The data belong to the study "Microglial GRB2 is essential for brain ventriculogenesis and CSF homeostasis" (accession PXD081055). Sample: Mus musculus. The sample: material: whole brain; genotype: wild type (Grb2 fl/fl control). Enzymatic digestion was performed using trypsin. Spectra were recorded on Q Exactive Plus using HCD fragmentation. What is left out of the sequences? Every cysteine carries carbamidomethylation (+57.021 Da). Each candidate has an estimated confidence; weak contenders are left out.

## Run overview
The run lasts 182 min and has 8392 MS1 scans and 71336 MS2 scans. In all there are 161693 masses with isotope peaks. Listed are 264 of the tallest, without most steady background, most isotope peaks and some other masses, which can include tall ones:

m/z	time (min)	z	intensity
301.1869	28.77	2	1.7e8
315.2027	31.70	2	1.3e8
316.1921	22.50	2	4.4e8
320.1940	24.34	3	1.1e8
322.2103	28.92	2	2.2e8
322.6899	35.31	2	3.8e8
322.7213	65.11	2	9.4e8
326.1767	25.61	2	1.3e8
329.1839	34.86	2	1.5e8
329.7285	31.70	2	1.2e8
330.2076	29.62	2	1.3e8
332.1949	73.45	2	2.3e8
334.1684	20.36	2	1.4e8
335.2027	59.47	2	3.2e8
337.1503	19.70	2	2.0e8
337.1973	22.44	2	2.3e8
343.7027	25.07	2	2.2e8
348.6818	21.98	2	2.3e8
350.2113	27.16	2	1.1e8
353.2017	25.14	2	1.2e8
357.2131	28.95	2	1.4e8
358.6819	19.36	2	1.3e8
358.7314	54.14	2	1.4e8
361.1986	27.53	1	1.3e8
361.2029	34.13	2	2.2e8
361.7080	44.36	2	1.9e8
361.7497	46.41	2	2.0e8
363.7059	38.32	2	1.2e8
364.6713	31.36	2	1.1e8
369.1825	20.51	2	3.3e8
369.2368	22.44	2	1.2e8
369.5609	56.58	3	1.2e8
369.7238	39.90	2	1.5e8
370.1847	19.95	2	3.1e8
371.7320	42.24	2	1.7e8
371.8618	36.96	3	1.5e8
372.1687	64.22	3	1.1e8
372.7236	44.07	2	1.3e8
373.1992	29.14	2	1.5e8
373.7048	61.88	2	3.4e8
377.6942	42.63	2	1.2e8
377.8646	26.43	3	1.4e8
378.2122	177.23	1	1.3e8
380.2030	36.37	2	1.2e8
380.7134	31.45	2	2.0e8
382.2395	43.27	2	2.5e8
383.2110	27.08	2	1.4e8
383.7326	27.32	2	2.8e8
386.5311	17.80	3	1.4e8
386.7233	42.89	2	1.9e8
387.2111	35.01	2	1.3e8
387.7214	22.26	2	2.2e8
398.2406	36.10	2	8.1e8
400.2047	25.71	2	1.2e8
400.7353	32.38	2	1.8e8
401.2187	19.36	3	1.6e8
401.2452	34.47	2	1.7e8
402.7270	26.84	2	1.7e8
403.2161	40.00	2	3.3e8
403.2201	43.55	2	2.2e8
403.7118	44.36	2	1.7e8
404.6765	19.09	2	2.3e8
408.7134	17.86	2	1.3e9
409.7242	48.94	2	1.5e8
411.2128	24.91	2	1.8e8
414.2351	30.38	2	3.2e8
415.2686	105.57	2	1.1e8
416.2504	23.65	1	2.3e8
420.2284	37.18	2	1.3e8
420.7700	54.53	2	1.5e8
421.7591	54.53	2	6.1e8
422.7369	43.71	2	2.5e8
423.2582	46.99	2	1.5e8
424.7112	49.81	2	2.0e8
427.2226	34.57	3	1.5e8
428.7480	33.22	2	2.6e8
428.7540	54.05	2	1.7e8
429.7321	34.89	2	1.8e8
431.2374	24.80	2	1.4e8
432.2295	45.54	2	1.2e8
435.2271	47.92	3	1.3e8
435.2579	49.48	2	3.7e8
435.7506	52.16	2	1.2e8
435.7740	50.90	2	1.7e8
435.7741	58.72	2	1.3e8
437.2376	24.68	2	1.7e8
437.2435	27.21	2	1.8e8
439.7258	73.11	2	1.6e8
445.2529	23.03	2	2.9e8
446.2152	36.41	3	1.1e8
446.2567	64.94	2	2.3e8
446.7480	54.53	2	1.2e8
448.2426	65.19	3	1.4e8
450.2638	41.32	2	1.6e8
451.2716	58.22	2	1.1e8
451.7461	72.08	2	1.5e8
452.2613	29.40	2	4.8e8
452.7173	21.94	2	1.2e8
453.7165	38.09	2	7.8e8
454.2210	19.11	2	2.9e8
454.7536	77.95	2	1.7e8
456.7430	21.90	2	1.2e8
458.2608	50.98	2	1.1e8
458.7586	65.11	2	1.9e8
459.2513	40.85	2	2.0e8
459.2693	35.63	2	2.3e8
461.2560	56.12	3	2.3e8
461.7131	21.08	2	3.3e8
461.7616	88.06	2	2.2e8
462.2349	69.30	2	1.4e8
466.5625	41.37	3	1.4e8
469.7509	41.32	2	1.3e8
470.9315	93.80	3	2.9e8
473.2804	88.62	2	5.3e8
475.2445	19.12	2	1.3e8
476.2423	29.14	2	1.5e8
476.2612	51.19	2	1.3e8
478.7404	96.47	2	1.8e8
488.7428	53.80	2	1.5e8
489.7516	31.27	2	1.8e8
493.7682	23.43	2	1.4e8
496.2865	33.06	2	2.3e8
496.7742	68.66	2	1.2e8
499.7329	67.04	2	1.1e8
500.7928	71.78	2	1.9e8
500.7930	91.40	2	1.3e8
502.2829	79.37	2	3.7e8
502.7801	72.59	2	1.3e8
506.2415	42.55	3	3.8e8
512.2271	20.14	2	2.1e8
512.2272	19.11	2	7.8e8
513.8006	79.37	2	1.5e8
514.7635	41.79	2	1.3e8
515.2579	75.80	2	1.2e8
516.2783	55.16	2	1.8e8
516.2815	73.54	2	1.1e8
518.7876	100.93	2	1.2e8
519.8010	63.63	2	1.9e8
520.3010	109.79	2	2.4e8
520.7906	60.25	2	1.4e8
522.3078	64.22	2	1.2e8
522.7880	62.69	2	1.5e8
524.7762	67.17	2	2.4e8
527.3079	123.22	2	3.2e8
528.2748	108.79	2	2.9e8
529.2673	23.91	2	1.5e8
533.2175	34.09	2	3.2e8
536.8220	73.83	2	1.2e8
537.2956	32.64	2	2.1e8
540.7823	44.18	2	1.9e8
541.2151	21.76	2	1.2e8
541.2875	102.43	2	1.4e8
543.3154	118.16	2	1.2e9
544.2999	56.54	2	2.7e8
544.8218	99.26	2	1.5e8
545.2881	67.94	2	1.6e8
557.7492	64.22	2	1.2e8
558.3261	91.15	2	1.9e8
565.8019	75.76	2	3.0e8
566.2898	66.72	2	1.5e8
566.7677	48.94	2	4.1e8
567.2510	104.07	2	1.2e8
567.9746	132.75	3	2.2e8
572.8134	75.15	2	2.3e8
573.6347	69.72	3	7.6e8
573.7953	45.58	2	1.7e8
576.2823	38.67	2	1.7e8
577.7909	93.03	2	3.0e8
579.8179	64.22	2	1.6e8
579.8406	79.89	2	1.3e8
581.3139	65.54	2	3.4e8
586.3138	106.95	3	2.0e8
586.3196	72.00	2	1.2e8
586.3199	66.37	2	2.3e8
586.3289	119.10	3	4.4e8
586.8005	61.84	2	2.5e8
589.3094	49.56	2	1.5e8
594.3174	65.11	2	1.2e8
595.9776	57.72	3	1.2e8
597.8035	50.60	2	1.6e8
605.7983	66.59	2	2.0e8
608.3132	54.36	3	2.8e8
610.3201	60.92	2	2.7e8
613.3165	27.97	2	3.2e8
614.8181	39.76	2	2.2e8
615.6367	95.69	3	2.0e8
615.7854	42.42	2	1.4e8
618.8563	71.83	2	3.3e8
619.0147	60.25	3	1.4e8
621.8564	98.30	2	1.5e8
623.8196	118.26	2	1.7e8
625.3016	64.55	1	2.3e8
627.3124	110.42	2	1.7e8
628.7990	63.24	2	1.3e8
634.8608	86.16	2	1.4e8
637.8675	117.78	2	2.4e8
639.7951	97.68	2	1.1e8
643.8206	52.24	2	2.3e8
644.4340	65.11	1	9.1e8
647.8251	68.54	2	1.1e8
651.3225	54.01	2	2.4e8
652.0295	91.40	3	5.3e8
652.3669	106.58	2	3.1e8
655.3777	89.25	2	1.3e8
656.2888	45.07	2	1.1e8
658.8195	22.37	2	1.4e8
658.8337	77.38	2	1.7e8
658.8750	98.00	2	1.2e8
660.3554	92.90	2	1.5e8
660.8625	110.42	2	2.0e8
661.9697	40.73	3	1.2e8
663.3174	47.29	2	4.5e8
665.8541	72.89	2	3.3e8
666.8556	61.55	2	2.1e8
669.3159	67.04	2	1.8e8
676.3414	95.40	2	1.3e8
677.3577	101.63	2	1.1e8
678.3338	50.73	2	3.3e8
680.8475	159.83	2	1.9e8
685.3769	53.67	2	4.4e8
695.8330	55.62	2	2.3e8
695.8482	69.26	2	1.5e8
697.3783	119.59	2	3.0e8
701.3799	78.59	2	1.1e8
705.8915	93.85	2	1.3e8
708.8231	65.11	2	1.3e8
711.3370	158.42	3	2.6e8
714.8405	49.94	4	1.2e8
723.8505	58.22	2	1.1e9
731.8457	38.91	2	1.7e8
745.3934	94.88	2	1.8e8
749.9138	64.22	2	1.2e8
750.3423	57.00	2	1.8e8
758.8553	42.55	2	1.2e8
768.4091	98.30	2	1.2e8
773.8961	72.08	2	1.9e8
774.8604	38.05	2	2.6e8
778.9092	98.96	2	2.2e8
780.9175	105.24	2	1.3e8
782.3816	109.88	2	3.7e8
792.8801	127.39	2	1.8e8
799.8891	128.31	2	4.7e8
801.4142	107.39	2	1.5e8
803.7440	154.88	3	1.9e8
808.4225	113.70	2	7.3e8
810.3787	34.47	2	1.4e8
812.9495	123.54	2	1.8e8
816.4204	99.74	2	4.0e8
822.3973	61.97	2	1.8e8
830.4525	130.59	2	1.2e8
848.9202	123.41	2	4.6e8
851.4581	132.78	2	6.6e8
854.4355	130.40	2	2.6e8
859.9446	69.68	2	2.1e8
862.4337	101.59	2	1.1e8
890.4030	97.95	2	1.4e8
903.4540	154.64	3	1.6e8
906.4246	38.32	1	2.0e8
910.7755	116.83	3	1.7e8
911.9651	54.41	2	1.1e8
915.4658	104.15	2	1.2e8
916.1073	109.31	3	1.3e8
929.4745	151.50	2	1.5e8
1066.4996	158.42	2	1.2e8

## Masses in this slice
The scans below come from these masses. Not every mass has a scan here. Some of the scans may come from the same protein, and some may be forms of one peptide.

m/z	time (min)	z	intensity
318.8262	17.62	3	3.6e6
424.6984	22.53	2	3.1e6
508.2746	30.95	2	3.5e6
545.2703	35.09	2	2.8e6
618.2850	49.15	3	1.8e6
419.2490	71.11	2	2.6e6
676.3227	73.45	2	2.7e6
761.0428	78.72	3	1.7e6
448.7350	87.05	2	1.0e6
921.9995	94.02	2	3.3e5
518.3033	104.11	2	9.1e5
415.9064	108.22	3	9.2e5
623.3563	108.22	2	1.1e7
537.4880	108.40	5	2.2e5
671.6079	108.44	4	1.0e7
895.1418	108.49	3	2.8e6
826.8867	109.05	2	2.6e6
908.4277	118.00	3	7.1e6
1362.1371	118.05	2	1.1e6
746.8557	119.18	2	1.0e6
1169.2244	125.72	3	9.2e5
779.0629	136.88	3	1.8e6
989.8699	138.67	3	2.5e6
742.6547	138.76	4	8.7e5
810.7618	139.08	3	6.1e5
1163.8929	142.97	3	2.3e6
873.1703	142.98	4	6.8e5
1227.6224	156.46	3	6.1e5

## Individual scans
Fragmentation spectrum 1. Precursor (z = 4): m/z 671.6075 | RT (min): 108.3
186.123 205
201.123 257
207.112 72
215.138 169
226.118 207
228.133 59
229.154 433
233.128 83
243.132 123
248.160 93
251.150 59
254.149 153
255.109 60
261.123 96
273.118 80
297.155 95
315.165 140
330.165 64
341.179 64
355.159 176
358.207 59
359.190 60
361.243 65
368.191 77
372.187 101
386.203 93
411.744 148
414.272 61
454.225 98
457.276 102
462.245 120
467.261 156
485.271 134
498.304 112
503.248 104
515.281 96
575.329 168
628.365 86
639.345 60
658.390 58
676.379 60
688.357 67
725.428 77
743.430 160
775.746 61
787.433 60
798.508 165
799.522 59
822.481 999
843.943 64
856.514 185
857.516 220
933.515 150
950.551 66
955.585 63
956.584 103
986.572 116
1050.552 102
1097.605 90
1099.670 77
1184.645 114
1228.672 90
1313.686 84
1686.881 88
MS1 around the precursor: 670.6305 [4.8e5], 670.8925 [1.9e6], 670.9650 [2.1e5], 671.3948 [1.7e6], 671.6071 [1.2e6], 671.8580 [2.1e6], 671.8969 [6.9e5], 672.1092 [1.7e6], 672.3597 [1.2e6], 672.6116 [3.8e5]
Peak identities: {"248.160": "y2+", "361.243": "y3+", "498.304": "y4+", "725.428": "y6+", "822.481": "y7+", "411.744": "y7++", "1097.605": "y9+", "1184.645": "y10+", "1313.686": "y11+", "1686.881": "y14+", "843.943": "y14++", "1050.552": "y18++", "775.746": "y20+++", "201.123": "b2+", "359.190": "b4+", "933.515": "y8-NH3+", "467.261": "y8-NH3++", "254.149": "b3-H2O+", "341.179": "b4-H2O+", "330.165": "internal LES", "355.159": "internal PQE", "454.225": "internal PQEV", "462.245": "internal PNLH", "503.248": "internal PYLE", "575.329": "internal PNLHI", "639.345": "internal PQEVGK", "676.379": "internal PNLHIT"}
Best match: LSASPQEVGKPYLESFQPNLHITK (99%)
Another precursor seems to contribute: LGGSAVISLEGKPL [z=2] - b3+ 228.133, y2+ 229.154, b4+ 315.165, b5+ 386.203, y4+ 414.272, b6+ 485.271, y7+ 743.430, y8+ 856.514, y9+ 955.585

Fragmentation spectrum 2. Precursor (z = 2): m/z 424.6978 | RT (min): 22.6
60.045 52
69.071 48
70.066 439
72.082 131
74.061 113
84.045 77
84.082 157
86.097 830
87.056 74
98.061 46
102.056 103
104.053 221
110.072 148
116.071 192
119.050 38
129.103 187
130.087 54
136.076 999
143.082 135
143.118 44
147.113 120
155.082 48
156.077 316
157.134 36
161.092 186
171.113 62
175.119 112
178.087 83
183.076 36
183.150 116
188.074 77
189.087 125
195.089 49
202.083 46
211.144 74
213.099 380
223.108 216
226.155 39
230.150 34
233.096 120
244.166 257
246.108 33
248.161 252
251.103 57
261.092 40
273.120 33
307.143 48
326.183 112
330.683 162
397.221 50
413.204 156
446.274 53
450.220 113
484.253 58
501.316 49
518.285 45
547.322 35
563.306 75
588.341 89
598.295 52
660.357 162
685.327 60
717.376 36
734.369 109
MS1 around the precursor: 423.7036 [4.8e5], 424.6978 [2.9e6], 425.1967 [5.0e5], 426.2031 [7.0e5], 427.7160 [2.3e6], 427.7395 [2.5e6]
Peak identities: {"156.077": "y1+", "213.099": "y2+", "326.183": "y3+", "397.221": "y4+", "484.253": "y5+", "598.295": "y6+", "685.327": "y7+", "251.103": "b2+", "195.089": "y2-H2O+", "233.096": "b2-H2O+", "223.108": "a2+", "273.120": "internal NSA", "60.045": "immonium S", "86.097": "immonium L/I", "87.056": "immonium N", "110.072": "immonium H", "136.076": "immonium Y"}
Best match: YSNSALGH (99%)

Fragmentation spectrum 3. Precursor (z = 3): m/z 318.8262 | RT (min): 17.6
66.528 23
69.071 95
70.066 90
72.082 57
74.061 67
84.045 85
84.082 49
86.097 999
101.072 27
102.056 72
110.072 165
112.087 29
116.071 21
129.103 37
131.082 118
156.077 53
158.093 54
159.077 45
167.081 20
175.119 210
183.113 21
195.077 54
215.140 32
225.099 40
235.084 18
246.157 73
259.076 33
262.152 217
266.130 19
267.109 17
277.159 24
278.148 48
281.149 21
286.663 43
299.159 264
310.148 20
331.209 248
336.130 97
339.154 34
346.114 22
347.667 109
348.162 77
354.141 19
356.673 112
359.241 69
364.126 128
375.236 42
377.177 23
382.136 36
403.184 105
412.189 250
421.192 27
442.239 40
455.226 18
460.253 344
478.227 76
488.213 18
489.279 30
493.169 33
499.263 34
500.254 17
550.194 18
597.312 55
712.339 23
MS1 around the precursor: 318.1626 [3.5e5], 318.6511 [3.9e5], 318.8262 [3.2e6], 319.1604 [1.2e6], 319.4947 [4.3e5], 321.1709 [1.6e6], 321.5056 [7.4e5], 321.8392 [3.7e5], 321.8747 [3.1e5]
Peak identities: {"74.061": "y1++", "131.082": "y2++", "421.192": "y8++", "347.667": "b7++", "129.103": "y1-H2O+", "455.226": "y4-H2O+", "412.189": "y8-H2O++", "183.113": "b2-H2O+", "70.066": "immonium P", "84.082": "immonium K-NH3", "86.097": "immonium L/I", "110.072": "immonium H"}
Best match: LSSGHPDNK (40%); TYVNSQSR (10%)
The fragments do not clearly separate these candidates.

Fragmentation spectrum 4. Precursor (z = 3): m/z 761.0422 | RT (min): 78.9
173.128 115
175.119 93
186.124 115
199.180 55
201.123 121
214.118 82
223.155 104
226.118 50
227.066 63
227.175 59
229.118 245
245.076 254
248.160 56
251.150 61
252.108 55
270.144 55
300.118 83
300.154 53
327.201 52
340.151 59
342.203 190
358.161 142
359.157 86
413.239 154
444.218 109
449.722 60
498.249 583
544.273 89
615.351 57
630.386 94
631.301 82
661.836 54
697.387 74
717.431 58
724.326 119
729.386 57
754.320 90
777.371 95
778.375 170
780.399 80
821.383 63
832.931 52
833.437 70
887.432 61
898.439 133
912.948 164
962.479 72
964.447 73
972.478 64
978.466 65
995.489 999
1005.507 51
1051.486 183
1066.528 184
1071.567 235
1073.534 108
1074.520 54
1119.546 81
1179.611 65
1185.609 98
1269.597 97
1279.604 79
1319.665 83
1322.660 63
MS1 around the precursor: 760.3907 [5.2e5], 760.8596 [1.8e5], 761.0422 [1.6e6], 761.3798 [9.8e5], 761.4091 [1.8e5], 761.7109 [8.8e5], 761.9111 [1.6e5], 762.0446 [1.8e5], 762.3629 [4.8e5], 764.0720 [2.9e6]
Peak identities: {"248.160": "y2+", "630.386": "y6+", "1071.567": "y10+", "1185.609": "y11+", "1322.660": "y12+", "661.836": "y12++", "832.931": "y16++", "912.948": "y17++", "962.479": "y18++", "245.076": "b2+", "358.161": "b3+", "227.066": "b2-H2O+", "340.151": "b3-H2O+", "833.437": "y16++ iso1"}
Best match: EDLVCSAALHNPQESPATLTK (90%)
Another precursor seems to contribute: VEILAPPNGSVPGDR [z=2] - y1+ 175.119, b2+ 229.118, b3+ 342.203, y4+ 444.218, y9+ 898.439, y10+ 995.489, y11+ 1066.528, y12+ 1179.611

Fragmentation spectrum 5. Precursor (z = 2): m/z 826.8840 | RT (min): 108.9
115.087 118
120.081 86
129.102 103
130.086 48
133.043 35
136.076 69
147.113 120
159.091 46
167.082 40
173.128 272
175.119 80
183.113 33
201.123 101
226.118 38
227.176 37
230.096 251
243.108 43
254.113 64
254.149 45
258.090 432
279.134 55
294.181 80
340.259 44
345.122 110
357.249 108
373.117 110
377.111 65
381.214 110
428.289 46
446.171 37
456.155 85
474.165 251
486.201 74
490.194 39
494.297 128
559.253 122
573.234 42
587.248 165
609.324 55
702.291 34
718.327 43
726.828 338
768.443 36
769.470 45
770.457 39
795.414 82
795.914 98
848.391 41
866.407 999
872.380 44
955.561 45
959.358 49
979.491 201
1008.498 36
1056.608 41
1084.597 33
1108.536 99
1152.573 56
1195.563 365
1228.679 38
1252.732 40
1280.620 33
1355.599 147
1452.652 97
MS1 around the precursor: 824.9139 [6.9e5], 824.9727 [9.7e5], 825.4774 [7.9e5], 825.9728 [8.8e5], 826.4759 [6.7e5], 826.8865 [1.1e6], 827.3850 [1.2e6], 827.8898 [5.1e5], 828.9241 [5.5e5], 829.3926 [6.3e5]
Peak identities: {"147.113": "y1+", "294.181": "y2+", "381.214": "y3+", "494.297": "y4+", "609.324": "y5+", "866.407": "y7+", "979.491": "y8+", "1108.536": "y9+", "1195.563": "y10+", "1355.599": "y11+", "1452.652": "y12+", "726.828": "y12++", "201.123": "b2+", "129.102": "y1-H2O+", "130.086": "y1-NH3+", "848.391": "y7-H2O+", "183.113": "b2-H2O+", "173.128": "a2+", "230.096": "internal PC-CO", "258.090": "internal PC", "345.122": "internal PCS", "373.117": "internal PCD", "377.111": "internal CSE", "474.165": "internal PCSE", "486.201": "internal LPCD", "490.194": "internal CSEL", "573.234": "internal PCDLS", "587.248": "internal PCSEL", "120.081": "immonium F", "133.043": "immonium C(cam)"}
Best match: SLPCSELPCDLSFK (99%)

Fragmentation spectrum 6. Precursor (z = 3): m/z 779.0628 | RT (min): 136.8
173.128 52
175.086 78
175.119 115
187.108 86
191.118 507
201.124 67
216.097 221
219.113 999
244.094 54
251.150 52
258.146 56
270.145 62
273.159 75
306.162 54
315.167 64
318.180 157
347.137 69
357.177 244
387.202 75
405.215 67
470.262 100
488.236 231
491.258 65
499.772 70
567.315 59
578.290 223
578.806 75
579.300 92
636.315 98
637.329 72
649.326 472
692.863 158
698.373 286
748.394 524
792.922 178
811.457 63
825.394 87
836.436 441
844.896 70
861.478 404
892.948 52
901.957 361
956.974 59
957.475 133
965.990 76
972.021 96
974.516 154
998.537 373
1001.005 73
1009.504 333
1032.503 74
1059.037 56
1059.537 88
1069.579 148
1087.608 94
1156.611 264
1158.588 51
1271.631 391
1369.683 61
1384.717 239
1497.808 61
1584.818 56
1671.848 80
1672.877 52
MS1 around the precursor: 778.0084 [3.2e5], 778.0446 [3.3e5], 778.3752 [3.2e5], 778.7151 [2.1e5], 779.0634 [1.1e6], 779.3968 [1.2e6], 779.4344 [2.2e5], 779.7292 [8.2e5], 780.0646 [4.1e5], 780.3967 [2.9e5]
Peak identities: {"175.119": "y1+", "491.258": "y4+", "578.290": "y5+", "649.326": "y6+", "748.394": "y7+", "861.478": "y8+", "998.537": "y9+", "499.772": "y9++", "1069.579": "y10+", "1156.611": "y11+", "578.806": "y11++", "1271.631": "y12+", "636.315": "y12++", "1384.717": "y13+", "692.863": "y13++", "1497.808": "y14+", "1584.818": "y15+", "792.922": "y15++", "1671.848": "y16+", "836.436": "y16++", "901.957": "y17++", "965.990": "y18++", "1009.504": "y19++", "1059.037": "y20++", "219.113": "b2+", "318.180": "b3+", "405.215": "b4+", "892.948": "y17-H2O++", "956.974": "y18-H2O++", "387.202": "b4-H2O+", "957.475": "b19-H2O++", "191.118": "a2+", "173.128": "internal SL-CO", "187.108": "internal VS", "201.124": "internal SL", "216.097": "internal SQ", "251.150": "internal HL", "258.146": "internal AVS", "315.167": "internal VSQ", "347.137": "internal SQM", "1059.537": "y20++ iso1"}
Best match: FAVSQMSSLLDSAHLVASSTQR (99%)

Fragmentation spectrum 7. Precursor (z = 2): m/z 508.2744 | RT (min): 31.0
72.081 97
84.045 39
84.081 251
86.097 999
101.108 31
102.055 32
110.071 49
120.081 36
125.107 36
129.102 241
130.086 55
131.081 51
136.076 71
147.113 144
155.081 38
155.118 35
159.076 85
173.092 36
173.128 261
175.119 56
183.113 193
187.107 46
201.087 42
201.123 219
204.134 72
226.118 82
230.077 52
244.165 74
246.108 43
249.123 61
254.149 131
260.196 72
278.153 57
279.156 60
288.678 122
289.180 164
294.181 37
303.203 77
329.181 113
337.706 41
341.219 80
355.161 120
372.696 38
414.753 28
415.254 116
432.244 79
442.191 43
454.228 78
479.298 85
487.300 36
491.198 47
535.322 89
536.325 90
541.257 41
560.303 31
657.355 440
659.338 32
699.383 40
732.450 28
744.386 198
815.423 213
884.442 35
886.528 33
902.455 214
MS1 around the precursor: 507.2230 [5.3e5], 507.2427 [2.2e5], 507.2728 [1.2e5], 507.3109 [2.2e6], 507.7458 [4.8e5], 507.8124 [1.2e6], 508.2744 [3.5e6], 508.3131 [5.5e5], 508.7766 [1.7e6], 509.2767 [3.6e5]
Peak identities: {"147.113": "y1+", "204.134": "y2+", "303.203": "y3+", "432.244": "y4+", "560.303": "y5+", "657.355": "y6+", "329.181": "y6++", "744.386": "y7+", "372.696": "y7++", "815.423": "y8+", "902.455": "y9+", "201.123": "b2+", "129.102": "y1-H2O+", "130.086": "y1-NH3+", "187.107": "y2-NH3+", "884.442": "y9-H2O+", "183.113": "b2-H2O+", "254.149": "b3-H2O+", "173.128": "a2+", "244.165": "a3+", "131.081": "internal SA-CO", "159.076": "internal SA", "226.118": "internal PQ", "246.108": "internal SAS", "355.161": "internal PQE", "442.191": "internal SPQE", "454.228": "internal PQEV", "72.081": "immonium V", "84.045": "immonium E-H2O", "84.081": "immonium K-NH3", "86.097": "immonium L/I", "101.108": "immonium K", "102.055": "immonium E"}
Best match: LSASPQEVGK (99%)

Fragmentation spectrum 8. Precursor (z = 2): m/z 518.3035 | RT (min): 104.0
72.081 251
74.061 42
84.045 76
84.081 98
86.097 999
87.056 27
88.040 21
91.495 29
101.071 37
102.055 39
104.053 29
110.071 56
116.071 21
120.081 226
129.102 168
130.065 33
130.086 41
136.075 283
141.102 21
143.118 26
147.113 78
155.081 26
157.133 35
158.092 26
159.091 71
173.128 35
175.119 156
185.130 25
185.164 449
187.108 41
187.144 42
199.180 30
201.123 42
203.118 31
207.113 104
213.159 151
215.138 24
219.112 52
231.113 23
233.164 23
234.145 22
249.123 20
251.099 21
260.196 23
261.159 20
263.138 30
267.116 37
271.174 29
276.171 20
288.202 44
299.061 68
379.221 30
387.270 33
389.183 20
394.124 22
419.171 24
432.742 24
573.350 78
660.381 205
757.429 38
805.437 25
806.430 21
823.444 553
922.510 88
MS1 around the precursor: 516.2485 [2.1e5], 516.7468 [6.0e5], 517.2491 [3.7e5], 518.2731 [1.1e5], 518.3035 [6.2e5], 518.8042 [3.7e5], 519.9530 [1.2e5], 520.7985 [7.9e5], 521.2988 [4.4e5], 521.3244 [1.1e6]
Peak identities: {"175.119": "y1+", "288.202": "y2+", "387.270": "y3+", "573.350": "y4+", "660.381": "y5+", "823.444": "y6+", "922.510": "y7+", "213.159": "b2+", "158.092": "y1-NH3+", "271.174": "y2-NH3+", "805.437": "y6-H2O+", "185.164": "a2+", "263.138": "internal VY", "72.081": "immonium V", "86.097": "immonium L/I", "136.075": "immonium Y", "159.091": "immonium W"}
Best match: IVYSWVIR (99%)

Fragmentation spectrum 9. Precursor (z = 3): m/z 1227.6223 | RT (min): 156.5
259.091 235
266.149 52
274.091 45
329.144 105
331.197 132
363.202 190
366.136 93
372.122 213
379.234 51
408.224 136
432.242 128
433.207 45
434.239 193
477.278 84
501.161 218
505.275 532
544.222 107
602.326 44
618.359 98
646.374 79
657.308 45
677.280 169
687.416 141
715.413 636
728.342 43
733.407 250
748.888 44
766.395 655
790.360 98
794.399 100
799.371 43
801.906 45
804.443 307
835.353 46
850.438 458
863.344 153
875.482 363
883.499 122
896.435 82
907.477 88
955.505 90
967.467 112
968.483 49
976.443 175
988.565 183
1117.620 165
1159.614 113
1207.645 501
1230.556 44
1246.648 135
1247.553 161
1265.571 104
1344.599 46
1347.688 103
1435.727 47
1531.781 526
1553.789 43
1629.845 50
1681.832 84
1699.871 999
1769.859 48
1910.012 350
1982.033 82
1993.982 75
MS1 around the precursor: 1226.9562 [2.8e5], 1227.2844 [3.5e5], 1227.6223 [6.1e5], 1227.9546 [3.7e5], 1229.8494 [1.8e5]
Peak identities: {"331.197": "y3+", "432.242": "y4+", "646.374": "y6+", "733.407": "y7+", "804.443": "y8+", "875.482": "y9+", "988.565": "y10+", "1117.620": "y11+", "1246.648": "y12+", "1347.688": "y13+", "1531.781": "y15+", "766.395": "y15++", "801.906": "y16++", "1699.871": "y17+", "850.438": "y17++", "1910.012": "y19+", "955.505": "y19++", "1207.645": "y25++", "677.280": "b6+", "863.344": "b7+", "976.443": "b8+", "1265.571": "b11+", "1769.859": "b17+", "1247.553": "b11-H2O+", "1344.599": "b12-H2O+", "259.091": "internal EE", "266.149": "internal PPA", "363.202": "internal PPPA", "379.234": "internal APIP", "408.224": "internal PPAAA", "434.239": "internal PPPAA", "505.275": "internal PPPAAA", "544.222": "internal PSTEE", "657.308": "internal PSTEEL"}
Best match: GEDLDFWLSTTPPPAAAPIPAPSTEELAASTITSPK isolated at M+2 (99%)

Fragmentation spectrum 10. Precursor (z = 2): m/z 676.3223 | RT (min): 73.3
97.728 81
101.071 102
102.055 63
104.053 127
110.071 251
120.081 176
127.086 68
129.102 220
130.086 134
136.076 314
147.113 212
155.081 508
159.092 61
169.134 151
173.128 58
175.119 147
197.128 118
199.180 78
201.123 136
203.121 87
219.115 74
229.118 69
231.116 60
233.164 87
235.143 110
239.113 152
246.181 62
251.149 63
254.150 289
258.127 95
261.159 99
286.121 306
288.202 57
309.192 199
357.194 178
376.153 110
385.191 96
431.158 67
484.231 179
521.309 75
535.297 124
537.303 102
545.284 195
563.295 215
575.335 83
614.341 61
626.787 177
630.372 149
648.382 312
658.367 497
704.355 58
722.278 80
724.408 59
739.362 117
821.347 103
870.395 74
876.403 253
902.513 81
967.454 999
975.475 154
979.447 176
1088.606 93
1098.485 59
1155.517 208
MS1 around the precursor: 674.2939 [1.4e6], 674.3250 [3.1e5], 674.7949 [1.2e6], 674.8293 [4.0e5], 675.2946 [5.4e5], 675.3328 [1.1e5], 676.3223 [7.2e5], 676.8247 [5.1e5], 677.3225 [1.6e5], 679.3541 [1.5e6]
Peak identities: {"147.113": "y1+", "246.181": "y2+", "537.303": "y4+", "739.362": "y6+", "870.395": "y7+", "967.454": "y8+", "484.231": "y8++", "1098.485": "y9+", "1155.517": "y10+", "626.787": "y11++", "197.128": "b2+", "254.150": "b3+", "385.191": "b4+", "129.102": "y1-H2O+", "130.086": "y1-NH3+", "169.134": "a2+", "357.194": "a4+", "286.121": "internal PGM", "431.158": "internal PMSD", "722.278": "internal PMSDQY", "101.071": "immonium Q", "104.053": "immonium M", "136.076": "immonium Y"}
Best match: VPGMPMSDQYVK (99%)

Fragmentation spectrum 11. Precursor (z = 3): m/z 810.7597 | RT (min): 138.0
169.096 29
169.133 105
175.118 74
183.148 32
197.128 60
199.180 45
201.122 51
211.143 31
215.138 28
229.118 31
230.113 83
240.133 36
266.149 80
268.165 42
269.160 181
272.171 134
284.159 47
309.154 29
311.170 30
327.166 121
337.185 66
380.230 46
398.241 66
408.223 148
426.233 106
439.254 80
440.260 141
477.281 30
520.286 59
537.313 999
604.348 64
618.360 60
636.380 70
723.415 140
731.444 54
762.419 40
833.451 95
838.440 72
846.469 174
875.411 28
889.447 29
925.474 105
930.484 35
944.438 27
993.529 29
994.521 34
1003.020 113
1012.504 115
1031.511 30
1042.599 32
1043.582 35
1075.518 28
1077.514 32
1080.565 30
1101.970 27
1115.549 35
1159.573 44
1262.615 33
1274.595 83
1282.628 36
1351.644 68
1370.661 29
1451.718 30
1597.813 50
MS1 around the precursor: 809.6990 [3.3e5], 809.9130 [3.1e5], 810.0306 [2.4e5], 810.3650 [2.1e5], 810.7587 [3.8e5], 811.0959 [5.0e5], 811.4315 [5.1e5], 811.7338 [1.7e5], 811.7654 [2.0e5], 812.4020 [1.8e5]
Peak identities: {"175.118": "y1+", "272.171": "y2+", "440.260": "y4+", "537.313": "y5+", "269.160": "y5++", "636.380": "y6+", "723.415": "y7+", "838.440": "y8+", "925.474": "y9+", "1012.504": "y10+", "1159.573": "y11+", "1274.595": "y12+", "1597.813": "y15+", "1003.020": "y20++", "230.113": "b3+", "327.166": "b4+", "426.233": "b5+", "762.419": "b9+", "833.451": "b10+", "1043.582": "b12+", "520.286": "y5-NH3+", "1370.661": "y13-NH3+", "309.154": "b4-H2O+", "408.223": "b5-H2O+", "398.241": "a5+", "169.096": "internal AP", "169.133": "internal PV-CO", "183.148": "internal PL-CO", "197.128": "internal PV", "201.122": "internal LD-CO", "211.143": "internal PL", "229.118": "internal LD", "240.133": "internal AAP", "266.149": "internal PPA", "268.165": "internal APV", "284.159": "internal SVP", "311.170": "internal PAAA", "337.185": "internal PPAA", "439.254": "internal PLLD"}
Best match: SAAPVPPAAAPLLDFSSDSVPPAPR (99%)

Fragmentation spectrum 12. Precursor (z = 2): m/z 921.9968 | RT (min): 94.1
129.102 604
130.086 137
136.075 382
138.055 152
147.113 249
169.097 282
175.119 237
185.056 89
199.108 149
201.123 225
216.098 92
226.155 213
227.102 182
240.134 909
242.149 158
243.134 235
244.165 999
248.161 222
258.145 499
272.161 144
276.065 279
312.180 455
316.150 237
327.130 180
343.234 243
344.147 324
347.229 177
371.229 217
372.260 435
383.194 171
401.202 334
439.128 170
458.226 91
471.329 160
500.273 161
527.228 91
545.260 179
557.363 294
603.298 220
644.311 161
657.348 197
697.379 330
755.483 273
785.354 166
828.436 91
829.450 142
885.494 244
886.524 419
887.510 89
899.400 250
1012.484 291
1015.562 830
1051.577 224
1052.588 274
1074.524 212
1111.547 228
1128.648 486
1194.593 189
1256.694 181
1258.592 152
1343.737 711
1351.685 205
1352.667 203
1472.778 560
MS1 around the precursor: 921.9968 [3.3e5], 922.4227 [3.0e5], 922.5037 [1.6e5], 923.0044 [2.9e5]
Peak identities: {"147.113": "y1+", "244.165": "y2+", "372.260": "y3+", "471.329": "y4+", "755.483": "y7+", "886.524": "y8+", "1015.562": "y9+", "1128.648": "y10+", "1256.694": "y11+", "1343.737": "y12+", "1472.778": "y13+", "258.145": "b3+", "371.229": "b4+", "500.273": "b5+", "129.102": "y1-H2O+", "130.086": "y1-NH3+", "226.155": "y2-H2O+", "169.097": "b2-H2O+", "240.134": "b3-H2O+", "343.234": "a4+", "216.098": "internal SQ", "242.149": "internal QI", "243.134": "internal LE", "272.161": "internal SAL", "401.202": "internal SALE", "458.226": "internal LESQ"}
Best match: VSALESQIEMGNIVKPK (90%)

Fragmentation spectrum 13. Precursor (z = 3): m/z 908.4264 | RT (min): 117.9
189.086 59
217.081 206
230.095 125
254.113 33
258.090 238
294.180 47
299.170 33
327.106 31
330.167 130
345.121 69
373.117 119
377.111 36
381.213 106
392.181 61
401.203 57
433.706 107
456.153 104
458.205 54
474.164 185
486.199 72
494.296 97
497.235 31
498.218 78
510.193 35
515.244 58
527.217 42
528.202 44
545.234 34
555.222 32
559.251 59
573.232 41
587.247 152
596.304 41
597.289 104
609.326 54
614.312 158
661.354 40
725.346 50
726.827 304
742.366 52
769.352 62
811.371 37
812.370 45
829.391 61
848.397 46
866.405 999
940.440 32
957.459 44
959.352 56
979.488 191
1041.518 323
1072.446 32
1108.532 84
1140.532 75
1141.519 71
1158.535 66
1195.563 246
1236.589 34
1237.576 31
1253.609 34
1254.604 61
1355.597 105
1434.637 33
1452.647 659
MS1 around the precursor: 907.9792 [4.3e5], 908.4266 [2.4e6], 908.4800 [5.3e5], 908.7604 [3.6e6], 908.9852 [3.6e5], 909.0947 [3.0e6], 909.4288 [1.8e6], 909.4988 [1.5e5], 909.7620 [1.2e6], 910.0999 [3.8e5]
Relative to scan 5, the neutral mass is about 1070.50 Da heavier. Recurring here: that scan's y5+, y7+, y8+, y9+, y10+, y11+, y12+ and y12++.
Peak identities: {"294.180": "y2+", "381.213": "y3+", "494.296": "y4+", "609.326": "y5+", "769.352": "y6+", "866.405": "y7+", "433.706": "y7++", "979.488": "y8+", "1108.532": "y9+", "1195.563": "y10+", "1355.597": "y11+", "1452.647": "y12+", "726.827": "y12++", "217.081": "b2+", "330.167": "b3+", "401.203": "b4+", "515.244": "b5+", "614.312": "b6+", "742.366": "b7+", "957.459": "b10+", "1158.535": "b12+", "848.397": "y7-H2O+", "1434.637": "y12-H2O+", "497.235": "b5-H2O+", "498.218": "b5-NH3+", "596.304": "b6-H2O+", "597.289": "b6-NH3+", "725.346": "b7-NH3+", "812.370": "b8-NH3+", "940.440": "b10-NH3+", "1140.532": "b12-H2O+", "1141.519": "b12-NH3+", "1253.609": "b13-H2O+", "189.086": "a2+", "230.095": "internal PC-CO", "258.090": "internal PC", "299.170": "internal IAN", "345.121": "internal PCS", "373.117": "internal PCD", "377.111": "internal CSE", "458.205": "internal SLPC", "474.164": "internal PCSE", "486.199": "internal LPCD", "573.232": "internal PCDLS", "587.247": "internal PCSEL"}
Best match: SEIANVQSGANSLPCSELPCDLSFK (99%)

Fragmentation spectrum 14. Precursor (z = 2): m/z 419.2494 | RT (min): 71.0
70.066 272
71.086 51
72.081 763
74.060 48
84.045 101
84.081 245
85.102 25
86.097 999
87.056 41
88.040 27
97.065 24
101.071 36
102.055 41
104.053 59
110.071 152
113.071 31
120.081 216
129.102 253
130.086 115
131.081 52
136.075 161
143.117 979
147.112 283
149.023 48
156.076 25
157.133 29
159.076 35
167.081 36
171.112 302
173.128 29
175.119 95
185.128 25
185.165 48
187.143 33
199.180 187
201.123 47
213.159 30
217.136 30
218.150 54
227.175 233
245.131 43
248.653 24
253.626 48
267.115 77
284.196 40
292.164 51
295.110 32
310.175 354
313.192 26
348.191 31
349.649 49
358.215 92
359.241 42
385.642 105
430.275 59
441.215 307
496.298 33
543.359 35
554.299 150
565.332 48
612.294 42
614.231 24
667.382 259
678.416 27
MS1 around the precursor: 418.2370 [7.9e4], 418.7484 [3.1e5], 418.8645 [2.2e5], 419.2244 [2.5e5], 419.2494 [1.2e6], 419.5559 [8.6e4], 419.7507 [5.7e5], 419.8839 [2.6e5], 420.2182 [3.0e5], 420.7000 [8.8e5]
Peak identities: {"147.112": "y1+", "310.175": "y2+", "441.215": "y3+", "554.299": "y4+", "667.382": "y5+", "171.112": "b2+", "284.196": "b3+", "129.102": "y1-H2O+", "130.086": "y1-NH3+", "292.164": "y2-H2O+", "143.117": "a2+", "185.165": "internal VL-CO", "199.180": "internal LI-CO", "213.159": "internal VL", "217.136": "internal IM-CO", "227.175": "internal LI", "245.131": "internal IM", "267.115": "internal MY-CO", "295.110": "internal MY", "358.215": "internal LIM", "72.081": "immonium V", "84.081": "immonium K-NH3", "86.097": "immonium L/I", "104.053": "immonium M", "136.075": "immonium Y"}
Best match: AVLIMYK (99%)

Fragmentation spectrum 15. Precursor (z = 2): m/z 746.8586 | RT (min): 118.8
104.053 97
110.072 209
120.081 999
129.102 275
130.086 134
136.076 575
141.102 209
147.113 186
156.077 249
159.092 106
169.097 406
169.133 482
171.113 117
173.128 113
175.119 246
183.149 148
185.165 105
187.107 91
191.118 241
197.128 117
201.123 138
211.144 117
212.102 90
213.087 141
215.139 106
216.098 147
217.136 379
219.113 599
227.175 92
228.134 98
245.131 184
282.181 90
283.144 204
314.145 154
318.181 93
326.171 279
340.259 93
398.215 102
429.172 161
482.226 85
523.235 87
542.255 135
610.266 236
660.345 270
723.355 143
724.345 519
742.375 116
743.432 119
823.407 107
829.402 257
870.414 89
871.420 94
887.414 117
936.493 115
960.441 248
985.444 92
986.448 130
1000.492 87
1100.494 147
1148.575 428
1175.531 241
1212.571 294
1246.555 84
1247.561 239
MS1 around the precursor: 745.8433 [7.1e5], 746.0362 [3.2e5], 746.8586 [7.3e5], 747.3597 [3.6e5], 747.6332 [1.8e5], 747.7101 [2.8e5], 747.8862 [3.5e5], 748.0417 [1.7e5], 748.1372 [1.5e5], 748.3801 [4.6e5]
Relative to scan 6, this peptide measures about 842.46 Da lighter. Recurring here: scan 6's b2+ and b3+. Shifted by that mass: scan 6's y9+ to 156.077 (y1+ here), y11+ to 314.145 (y3+ here), y12+ to 429.172 (y4+ here), y13+ to 542.255 (y5+ here), y16+ to 829.402 (y8+ here).
Peak identities: {"156.077": "y1+", "314.145": "y3+", "429.172": "y4+", "542.255": "y5+", "742.375": "y7+", "829.402": "y8+", "960.441": "y9+", "1175.531": "y11+", "219.113": "b2+", "318.181": "b3+", "191.118": "a2+", "104.053": "immonium M", "110.072": "immonium H", "120.081": "immonium F"}
Best match: FAVSQMSSLLDSAH (99%)

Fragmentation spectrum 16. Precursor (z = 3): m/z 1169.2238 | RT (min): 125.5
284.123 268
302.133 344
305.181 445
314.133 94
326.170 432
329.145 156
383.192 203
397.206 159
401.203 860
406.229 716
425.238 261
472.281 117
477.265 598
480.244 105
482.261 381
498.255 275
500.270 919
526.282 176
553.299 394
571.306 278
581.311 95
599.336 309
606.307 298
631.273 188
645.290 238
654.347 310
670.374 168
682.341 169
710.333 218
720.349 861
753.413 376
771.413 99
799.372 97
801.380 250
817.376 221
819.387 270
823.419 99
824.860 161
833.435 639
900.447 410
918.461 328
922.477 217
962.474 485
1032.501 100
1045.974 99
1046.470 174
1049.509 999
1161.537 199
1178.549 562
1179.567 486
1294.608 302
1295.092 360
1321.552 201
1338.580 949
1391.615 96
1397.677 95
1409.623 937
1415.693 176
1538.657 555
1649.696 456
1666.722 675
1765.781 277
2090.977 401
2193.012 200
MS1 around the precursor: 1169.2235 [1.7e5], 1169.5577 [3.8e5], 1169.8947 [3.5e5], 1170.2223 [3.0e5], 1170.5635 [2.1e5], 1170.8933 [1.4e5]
Peak identities: {"305.181": "y3+", "406.229": "y4+", "477.265": "y5+", "606.307": "y6+", "720.349": "y7+", "833.435": "y8+", "962.474": "y9+", "1049.509": "y10+", "1178.549": "y11+", "1338.580": "y12+", "1409.623": "y13+", "1538.657": "y14+", "1666.722": "y15+", "1765.781": "y16+", "1045.974": "y19++", "1294.608": "y24++", "401.203": "b4+", "500.270": "b5+", "599.336": "b6+", "670.374": "b7+", "771.413": "b8+", "918.461": "b9+", "1415.693": "b14+", "1161.537": "y11-NH3+", "1321.552": "y12-NH3+", "1391.615": "y13-H2O+", "1649.696": "y15-NH3+", "824.860": "y15-H2O++", "383.192": "b4-H2O+", "482.261": "b5-H2O+", "753.413": "b8-H2O+", "900.447": "b9-H2O+", "1397.677": "b14-H2O+", "284.123": "internal PEG", "302.133": "internal TEA", "314.133": "internal TPD", "326.170": "internal PDL", "329.145": "internal QEA", "397.206": "internal PEGL", "425.238": "internal PDLV", "498.255": "internal PEGLT", "553.299": "internal PDLVQ", "682.341": "internal PDLVQE", "1046.470": "y19++ iso1"}
Best match: VTEAVVATM[Oxidation]PEGLTPDLVQEACESELNEATGTK (99%)

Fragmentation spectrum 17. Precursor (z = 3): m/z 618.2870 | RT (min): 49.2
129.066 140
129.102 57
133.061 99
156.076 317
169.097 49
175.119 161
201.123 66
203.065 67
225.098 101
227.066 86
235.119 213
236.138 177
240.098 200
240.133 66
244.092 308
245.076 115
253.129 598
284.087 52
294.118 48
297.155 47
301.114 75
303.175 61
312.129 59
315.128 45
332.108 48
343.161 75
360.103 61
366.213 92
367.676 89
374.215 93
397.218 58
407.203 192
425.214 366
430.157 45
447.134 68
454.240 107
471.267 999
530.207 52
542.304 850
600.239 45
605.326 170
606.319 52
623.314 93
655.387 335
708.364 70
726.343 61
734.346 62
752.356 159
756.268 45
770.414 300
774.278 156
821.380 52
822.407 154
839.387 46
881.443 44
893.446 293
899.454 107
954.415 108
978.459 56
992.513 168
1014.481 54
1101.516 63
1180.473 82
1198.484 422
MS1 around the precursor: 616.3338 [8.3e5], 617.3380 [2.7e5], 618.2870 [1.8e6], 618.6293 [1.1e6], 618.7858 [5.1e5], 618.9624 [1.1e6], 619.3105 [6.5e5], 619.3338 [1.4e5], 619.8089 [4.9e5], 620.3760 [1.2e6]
Peak identities: {"175.119": "y1+", "303.175": "y2+", "374.215": "y3+", "471.267": "y4+", "236.138": "y4++", "542.304": "y5+", "655.387": "y6+", "770.414": "y7+", "899.454": "y8+", "1014.481": "y9+", "1101.516": "y10+", "225.098": "b2+", "312.129": "b3+", "425.214": "b4+", "623.314": "b6+", "752.356": "b7+", "839.387": "b8+", "954.415": "b9+", "1198.484": "b11+", "454.240": "y4-NH3+", "881.443": "y8-H2O+", "294.118": "b3-H2O+", "407.203": "b4-H2O+", "734.346": "b7-H2O+", "367.676": "b7-H2O++", "821.380": "b8-H2O+", "1180.473": "b11-H2O+", "397.218": "a4+", "169.097": "internal AP", "201.123": "internal SL", "203.065": "internal SD", "227.066": "internal DE-H2O", "240.133": "internal APA", "245.076": "internal DE", "297.155": "internal PAQ", "332.108": "internal ESD", "360.103": "internal DED", "447.134": "internal SDED", "530.207": "internal PTESD"}
Best match: HSSLPTESDEDIAPAQR (90%)

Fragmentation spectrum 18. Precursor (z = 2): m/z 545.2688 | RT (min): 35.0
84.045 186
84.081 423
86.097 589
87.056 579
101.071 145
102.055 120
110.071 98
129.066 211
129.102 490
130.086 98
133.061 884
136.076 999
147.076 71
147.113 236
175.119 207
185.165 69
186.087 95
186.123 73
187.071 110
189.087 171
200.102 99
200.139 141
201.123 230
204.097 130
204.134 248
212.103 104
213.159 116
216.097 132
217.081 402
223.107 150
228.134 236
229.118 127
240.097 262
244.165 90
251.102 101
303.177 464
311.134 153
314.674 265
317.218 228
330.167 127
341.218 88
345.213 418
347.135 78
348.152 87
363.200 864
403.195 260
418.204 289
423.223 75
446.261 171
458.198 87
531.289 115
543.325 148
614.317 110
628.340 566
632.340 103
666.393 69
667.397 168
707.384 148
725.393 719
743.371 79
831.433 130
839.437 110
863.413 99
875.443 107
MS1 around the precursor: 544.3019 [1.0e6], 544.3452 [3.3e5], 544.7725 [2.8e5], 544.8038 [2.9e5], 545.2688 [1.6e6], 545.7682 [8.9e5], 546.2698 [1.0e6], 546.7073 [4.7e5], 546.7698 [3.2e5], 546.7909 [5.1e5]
Compared with scan 13, this peptide measures about 1633.73 Da lighter. Shared peaks include that scan's b2+, b3+ and b6+.
Peak identities: {"133.061": "y1+", "204.097": "y2+", "348.152": "y4+", "217.081": "b2+", "330.167": "b3+", "614.317": "b6+", "186.087": "y2-H2O+", "187.071": "y2-NH3+", "458.198": "y5-H2O+", "189.087": "a2+", "84.045": "immonium E-H2O", "86.097": "immonium L/I", "87.056": "immonium N", "101.071": "immonium Q", "102.055": "immonium E"}
Best match: SEIANVQSGAN (90%)

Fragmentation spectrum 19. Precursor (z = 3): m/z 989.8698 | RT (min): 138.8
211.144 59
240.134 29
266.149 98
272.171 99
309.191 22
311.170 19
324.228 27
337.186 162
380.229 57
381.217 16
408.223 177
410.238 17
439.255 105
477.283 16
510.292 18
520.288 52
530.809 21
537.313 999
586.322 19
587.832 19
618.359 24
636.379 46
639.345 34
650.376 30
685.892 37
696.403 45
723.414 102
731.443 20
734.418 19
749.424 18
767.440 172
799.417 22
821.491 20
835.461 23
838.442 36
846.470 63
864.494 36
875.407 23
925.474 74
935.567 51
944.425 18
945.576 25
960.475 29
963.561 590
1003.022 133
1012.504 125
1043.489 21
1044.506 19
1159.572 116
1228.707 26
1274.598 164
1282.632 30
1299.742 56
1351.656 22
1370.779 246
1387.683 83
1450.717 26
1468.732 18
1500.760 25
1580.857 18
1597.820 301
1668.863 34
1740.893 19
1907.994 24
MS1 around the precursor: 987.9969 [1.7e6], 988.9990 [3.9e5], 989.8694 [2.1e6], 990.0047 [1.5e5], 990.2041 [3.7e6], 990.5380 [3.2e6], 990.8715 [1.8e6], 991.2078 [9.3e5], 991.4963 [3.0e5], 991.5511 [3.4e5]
Relative to scan 11, the neutral mass is about 537.33 Da heavier. Recurring here: that scan's y7+, y8+, y9+, y10+, y11+, y12+, y15+ and y20++. Shifted by that mass: that scan's b3+ to 767.440 (b9+ here), b4+ to 864.494 (b10+ here), b5+ to 963.561 (b11+ here), b9+ to 1299.742 (b15+ here), b10+ to 1370.779 (b16+ here).
Peak identities: {"272.171": "y2+", "537.313": "y5+", "636.379": "y6+", "723.414": "y7+", "838.442": "y8+", "925.474": "y9+", "1012.504": "y10+", "1159.572": "y11+", "1274.598": "y12+", "1387.683": "y13+", "1500.760": "y14+", "1597.820": "y15+", "799.417": "y15++", "1668.863": "y16+", "1907.994": "y19+", "1003.022": "y20++", "696.403": "b8+", "767.440": "b9+", "864.494": "b10+", "963.561": "b11+", "530.809": "b12++", "1228.707": "b14+", "1299.742": "b15+", "650.376": "b15++", "1370.779": "b16+", "685.892": "b16++", "734.418": "b17++", "520.288": "y5-NH3+", "408.223": "b5-NH3+", "749.424": "b9-H2O+", "935.567": "a11+", "211.144": "internal PL", "240.134": "internal PAA", "266.149": "internal PPA", "311.170": "internal PAAA", "324.228": "internal PLL", "337.186": "internal PPAA", "410.238": "internal PAAGL", "439.255": "internal PLLD", "586.322": "internal PLLDF"}
Best match: KPAAGLSAAPVPPAAAPLLDFSSDSVPPAPR (99%)

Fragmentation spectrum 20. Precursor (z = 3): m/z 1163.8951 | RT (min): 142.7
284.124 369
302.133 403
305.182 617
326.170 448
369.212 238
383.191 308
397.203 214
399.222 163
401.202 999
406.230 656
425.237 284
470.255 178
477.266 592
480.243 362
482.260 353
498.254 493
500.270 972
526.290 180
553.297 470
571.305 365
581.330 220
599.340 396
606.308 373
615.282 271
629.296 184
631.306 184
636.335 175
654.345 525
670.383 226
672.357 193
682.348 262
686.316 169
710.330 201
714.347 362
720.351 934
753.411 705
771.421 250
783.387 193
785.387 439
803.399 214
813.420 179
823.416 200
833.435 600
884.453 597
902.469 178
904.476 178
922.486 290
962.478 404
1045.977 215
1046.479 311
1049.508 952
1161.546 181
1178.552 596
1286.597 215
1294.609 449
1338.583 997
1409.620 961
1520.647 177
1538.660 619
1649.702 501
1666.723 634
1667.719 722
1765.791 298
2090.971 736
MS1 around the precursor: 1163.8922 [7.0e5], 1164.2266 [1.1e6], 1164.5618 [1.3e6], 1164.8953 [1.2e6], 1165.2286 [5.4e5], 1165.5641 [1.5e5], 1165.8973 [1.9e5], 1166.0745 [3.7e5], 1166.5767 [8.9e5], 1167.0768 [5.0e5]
Compared with scan 16, the neutral mass is about 15.99 Da lighter. Shared peaks include that scan's y11+, y12+, y13+, y14+, y15+, y16+, y19++ and y24++. Shifted by that mass: scan 16's b9+ to 902.469.
Peak identities: {"305.182": "y3+", "406.230": "y4+", "477.266": "y5+", "606.308": "y6+", "720.351": "y7+", "833.435": "y8+", "962.478": "y9+", "1049.508": "y10+", "1178.552": "y11+", "1338.583": "y12+", "1409.620": "y13+", "1538.660": "y14+", "1666.723": "y15+", "1765.791": "y16+", "1045.977": "y19++", "1294.609": "y24++", "401.202": "b4+", "500.270": "b5+", "599.340": "b6+", "771.421": "b8+", "902.469": "b9+", "1520.647": "y14-H2O+", "1649.702": "y15-NH3+", "383.191": "b4-H2O+", "482.260": "b5-H2O+", "581.330": "b6-H2O+", "753.411": "b8-H2O+", "884.453": "b9-H2O+", "284.124": "internal PEG", "302.133": "internal TEA", "326.170": "internal PDL", "369.212": "internal GLTP", "399.222": "internal EAVV", "425.237": "internal PDLV", "498.254": "internal PEGLT", "553.297": "internal PDLVQ", "1046.479": "y19++ iso1", "1667.719": "y15+ iso1"}
Best match: VTEAVVATMPEGLTPDLVQEACESELNEATGTK (99%)

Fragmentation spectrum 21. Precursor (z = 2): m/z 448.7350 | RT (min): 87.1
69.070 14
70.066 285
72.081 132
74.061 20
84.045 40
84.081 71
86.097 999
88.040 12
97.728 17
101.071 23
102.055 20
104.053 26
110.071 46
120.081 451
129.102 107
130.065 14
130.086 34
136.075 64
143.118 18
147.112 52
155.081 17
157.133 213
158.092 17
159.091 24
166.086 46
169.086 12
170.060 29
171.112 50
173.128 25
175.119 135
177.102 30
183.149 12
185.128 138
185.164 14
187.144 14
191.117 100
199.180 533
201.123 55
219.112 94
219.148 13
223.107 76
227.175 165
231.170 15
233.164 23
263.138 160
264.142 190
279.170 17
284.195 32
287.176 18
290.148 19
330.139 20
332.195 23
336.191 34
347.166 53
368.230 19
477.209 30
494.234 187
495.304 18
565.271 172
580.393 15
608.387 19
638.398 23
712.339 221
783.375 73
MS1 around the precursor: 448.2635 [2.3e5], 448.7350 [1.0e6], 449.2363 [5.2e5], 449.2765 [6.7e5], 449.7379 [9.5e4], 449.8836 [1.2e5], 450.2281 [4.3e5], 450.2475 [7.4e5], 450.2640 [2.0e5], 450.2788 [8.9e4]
Peak identities: {"175.119": "y1+", "290.148": "y2+", "347.166": "y3+", "494.234": "y4+", "565.271": "y5+", "712.339": "y6+", "783.375": "y7+", "185.128": "b2+", "332.195": "b3+", "158.092": "y1-NH3+", "330.139": "y3-NH3+", "477.209": "y4-NH3+", "157.133": "a2+", "191.117": "internal AF-CO", "219.112": "internal AF", "86.097": "immonium L/I", "88.040": "immonium D", "120.081": "immonium F"}
Best match: LAFAFGDR (99%)

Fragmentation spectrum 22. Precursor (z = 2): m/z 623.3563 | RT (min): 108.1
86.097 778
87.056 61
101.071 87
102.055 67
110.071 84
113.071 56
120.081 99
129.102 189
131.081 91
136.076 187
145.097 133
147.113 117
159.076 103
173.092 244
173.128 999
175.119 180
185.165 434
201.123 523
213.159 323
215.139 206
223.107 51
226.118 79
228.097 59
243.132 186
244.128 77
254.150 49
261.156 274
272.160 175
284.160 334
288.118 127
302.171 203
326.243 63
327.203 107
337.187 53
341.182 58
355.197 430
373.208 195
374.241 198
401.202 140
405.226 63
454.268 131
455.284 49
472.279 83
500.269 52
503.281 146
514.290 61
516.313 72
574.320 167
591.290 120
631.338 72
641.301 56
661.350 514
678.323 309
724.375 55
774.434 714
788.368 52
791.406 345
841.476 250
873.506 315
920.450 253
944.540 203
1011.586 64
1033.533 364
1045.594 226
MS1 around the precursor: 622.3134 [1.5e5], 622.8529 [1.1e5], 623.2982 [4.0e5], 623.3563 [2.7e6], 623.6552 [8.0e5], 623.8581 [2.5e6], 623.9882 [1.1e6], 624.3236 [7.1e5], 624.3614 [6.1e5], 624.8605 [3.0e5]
Peak identities: {"147.113": "y1+", "261.156": "y2+", "374.241": "y3+", "503.281": "y4+", "574.320": "y5+", "661.350": "y6+", "774.434": "y7+", "873.506": "y8+", "944.540": "y9+", "1045.594": "y10+", "201.123": "b2+", "302.171": "b3+", "373.208": "b4+", "472.279": "b5+", "129.102": "y1-H2O+", "244.128": "y2-NH3+", "514.290": "y10-H2O++", "284.160": "b3-H2O+", "355.197": "b4-H2O+", "454.268": "b5-H2O+", "173.128": "a2+", "131.081": "internal SA-CO", "145.097": "internal TA-CO", "159.076": "internal SA", "173.092": "internal TA", "185.165": "internal VL-CO", "213.159": "internal VL", "215.139": "internal LT", "243.132": "internal EL", "254.150": "internal TAV-H2O", "272.160": "internal TAV", "288.118": "internal SAE", "401.202": "internal LSAE", "86.097": "immonium L/I", "87.056": "immonium N", "102.055": "immonium E"}
Best match: SLTAVLSAELNK (99%)

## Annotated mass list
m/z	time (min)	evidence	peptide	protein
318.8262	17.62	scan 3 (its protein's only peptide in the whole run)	LSSGHPDNK (only a guess)	Meikin, if the peptide is right (rests on one peptide)
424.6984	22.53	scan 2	YSNSALGH	Rtn4
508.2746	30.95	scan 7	LSASPQEVGK	Rtn4
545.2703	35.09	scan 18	SEIANVQSGAN	Rtn4
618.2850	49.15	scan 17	HSSLPTESDEDIAPAQR	Ap3d1
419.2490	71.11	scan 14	AVLIMYK	Ap3d1
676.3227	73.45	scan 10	VPGMPMSDQYVK	Ap3d1
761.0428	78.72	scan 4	EDLVCSAALHNPQESPATLTK	Rtn4
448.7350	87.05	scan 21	LAFAFGDR	Dag1
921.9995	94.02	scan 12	VSALESQIEMGNIVKPK	Rtn4
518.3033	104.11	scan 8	IVYSWVIR	Atp9a
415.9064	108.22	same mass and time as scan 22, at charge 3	SLTAVLSAELNK	Rtn4
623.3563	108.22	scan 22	SLTAVLSAELNK	Rtn4
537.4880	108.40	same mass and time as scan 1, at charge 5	LSASPQEVGKPYLESFQPNLHITK	Rtn4
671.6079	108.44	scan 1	LSASPQEVGKPYLESFQPNLHITK	Rtn4
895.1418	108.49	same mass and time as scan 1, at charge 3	LSASPQEVGKPYLESFQPNLHITK	Rtn4
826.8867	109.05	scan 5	SLPCSELPCDLSFK	Rtn4
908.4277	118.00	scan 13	SEIANVQSGANSLPCSELPCDLSFK	Rtn4
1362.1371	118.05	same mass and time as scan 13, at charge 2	SEIANVQSGANSLPCSELPCDLSFK	Rtn4
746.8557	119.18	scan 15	FAVSQMSSLLDSAH	Ap3d1
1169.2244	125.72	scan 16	VTEAVVATM[Oxidation]PEGLTPDLVQEACESELNEATGTK	Rtn4
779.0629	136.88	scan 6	FAVSQMSSLLDSAHLVASSTQR	Ap3d1
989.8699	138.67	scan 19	KPAAGLSAAPVPPAAAPLLDFSSDSVPPAPR	Rtn4
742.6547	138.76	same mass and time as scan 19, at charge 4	KPAAGLSAAPVPPAAAPLLDFSSDSVPPAPR	Rtn4
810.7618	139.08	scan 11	SAAPVPPAAAPLLDFSSDSVPPAPR	Rtn4
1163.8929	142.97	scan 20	VTEAVVATMPEGLTPDLVQEACESELNEATGTK	Rtn4
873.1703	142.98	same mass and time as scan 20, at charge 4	VTEAVVATMPEGLTPDLVQEACESELNEATGTK	Rtn4
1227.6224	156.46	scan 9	GEDLDFWLSTTPPPAAAPIPAPSTEELAASTITSPK isolated at M+2	Ap3d1

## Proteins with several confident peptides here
- Scans 1, 2, 4, 5, 7, 11, 12, 13, 16, 18, 19, 20 and 22: 12 peptides of Reticulon-4 (Rtn4, Q99P72). These scans cover residues 59-89, 315-335, 516-548, 765-788, 870-894, 925-941, 961-972 and 1061-1068 of its 1162 residues.
- Scans 6, 9, 10, 14, 15 and 17: 6 peptides of AP-3 complex subunit delta-1 (Ap3d1, O54774). These scans cover residues 166-172, 454-475, 715-726, 753-769 and 860-895 of its 1199 residues.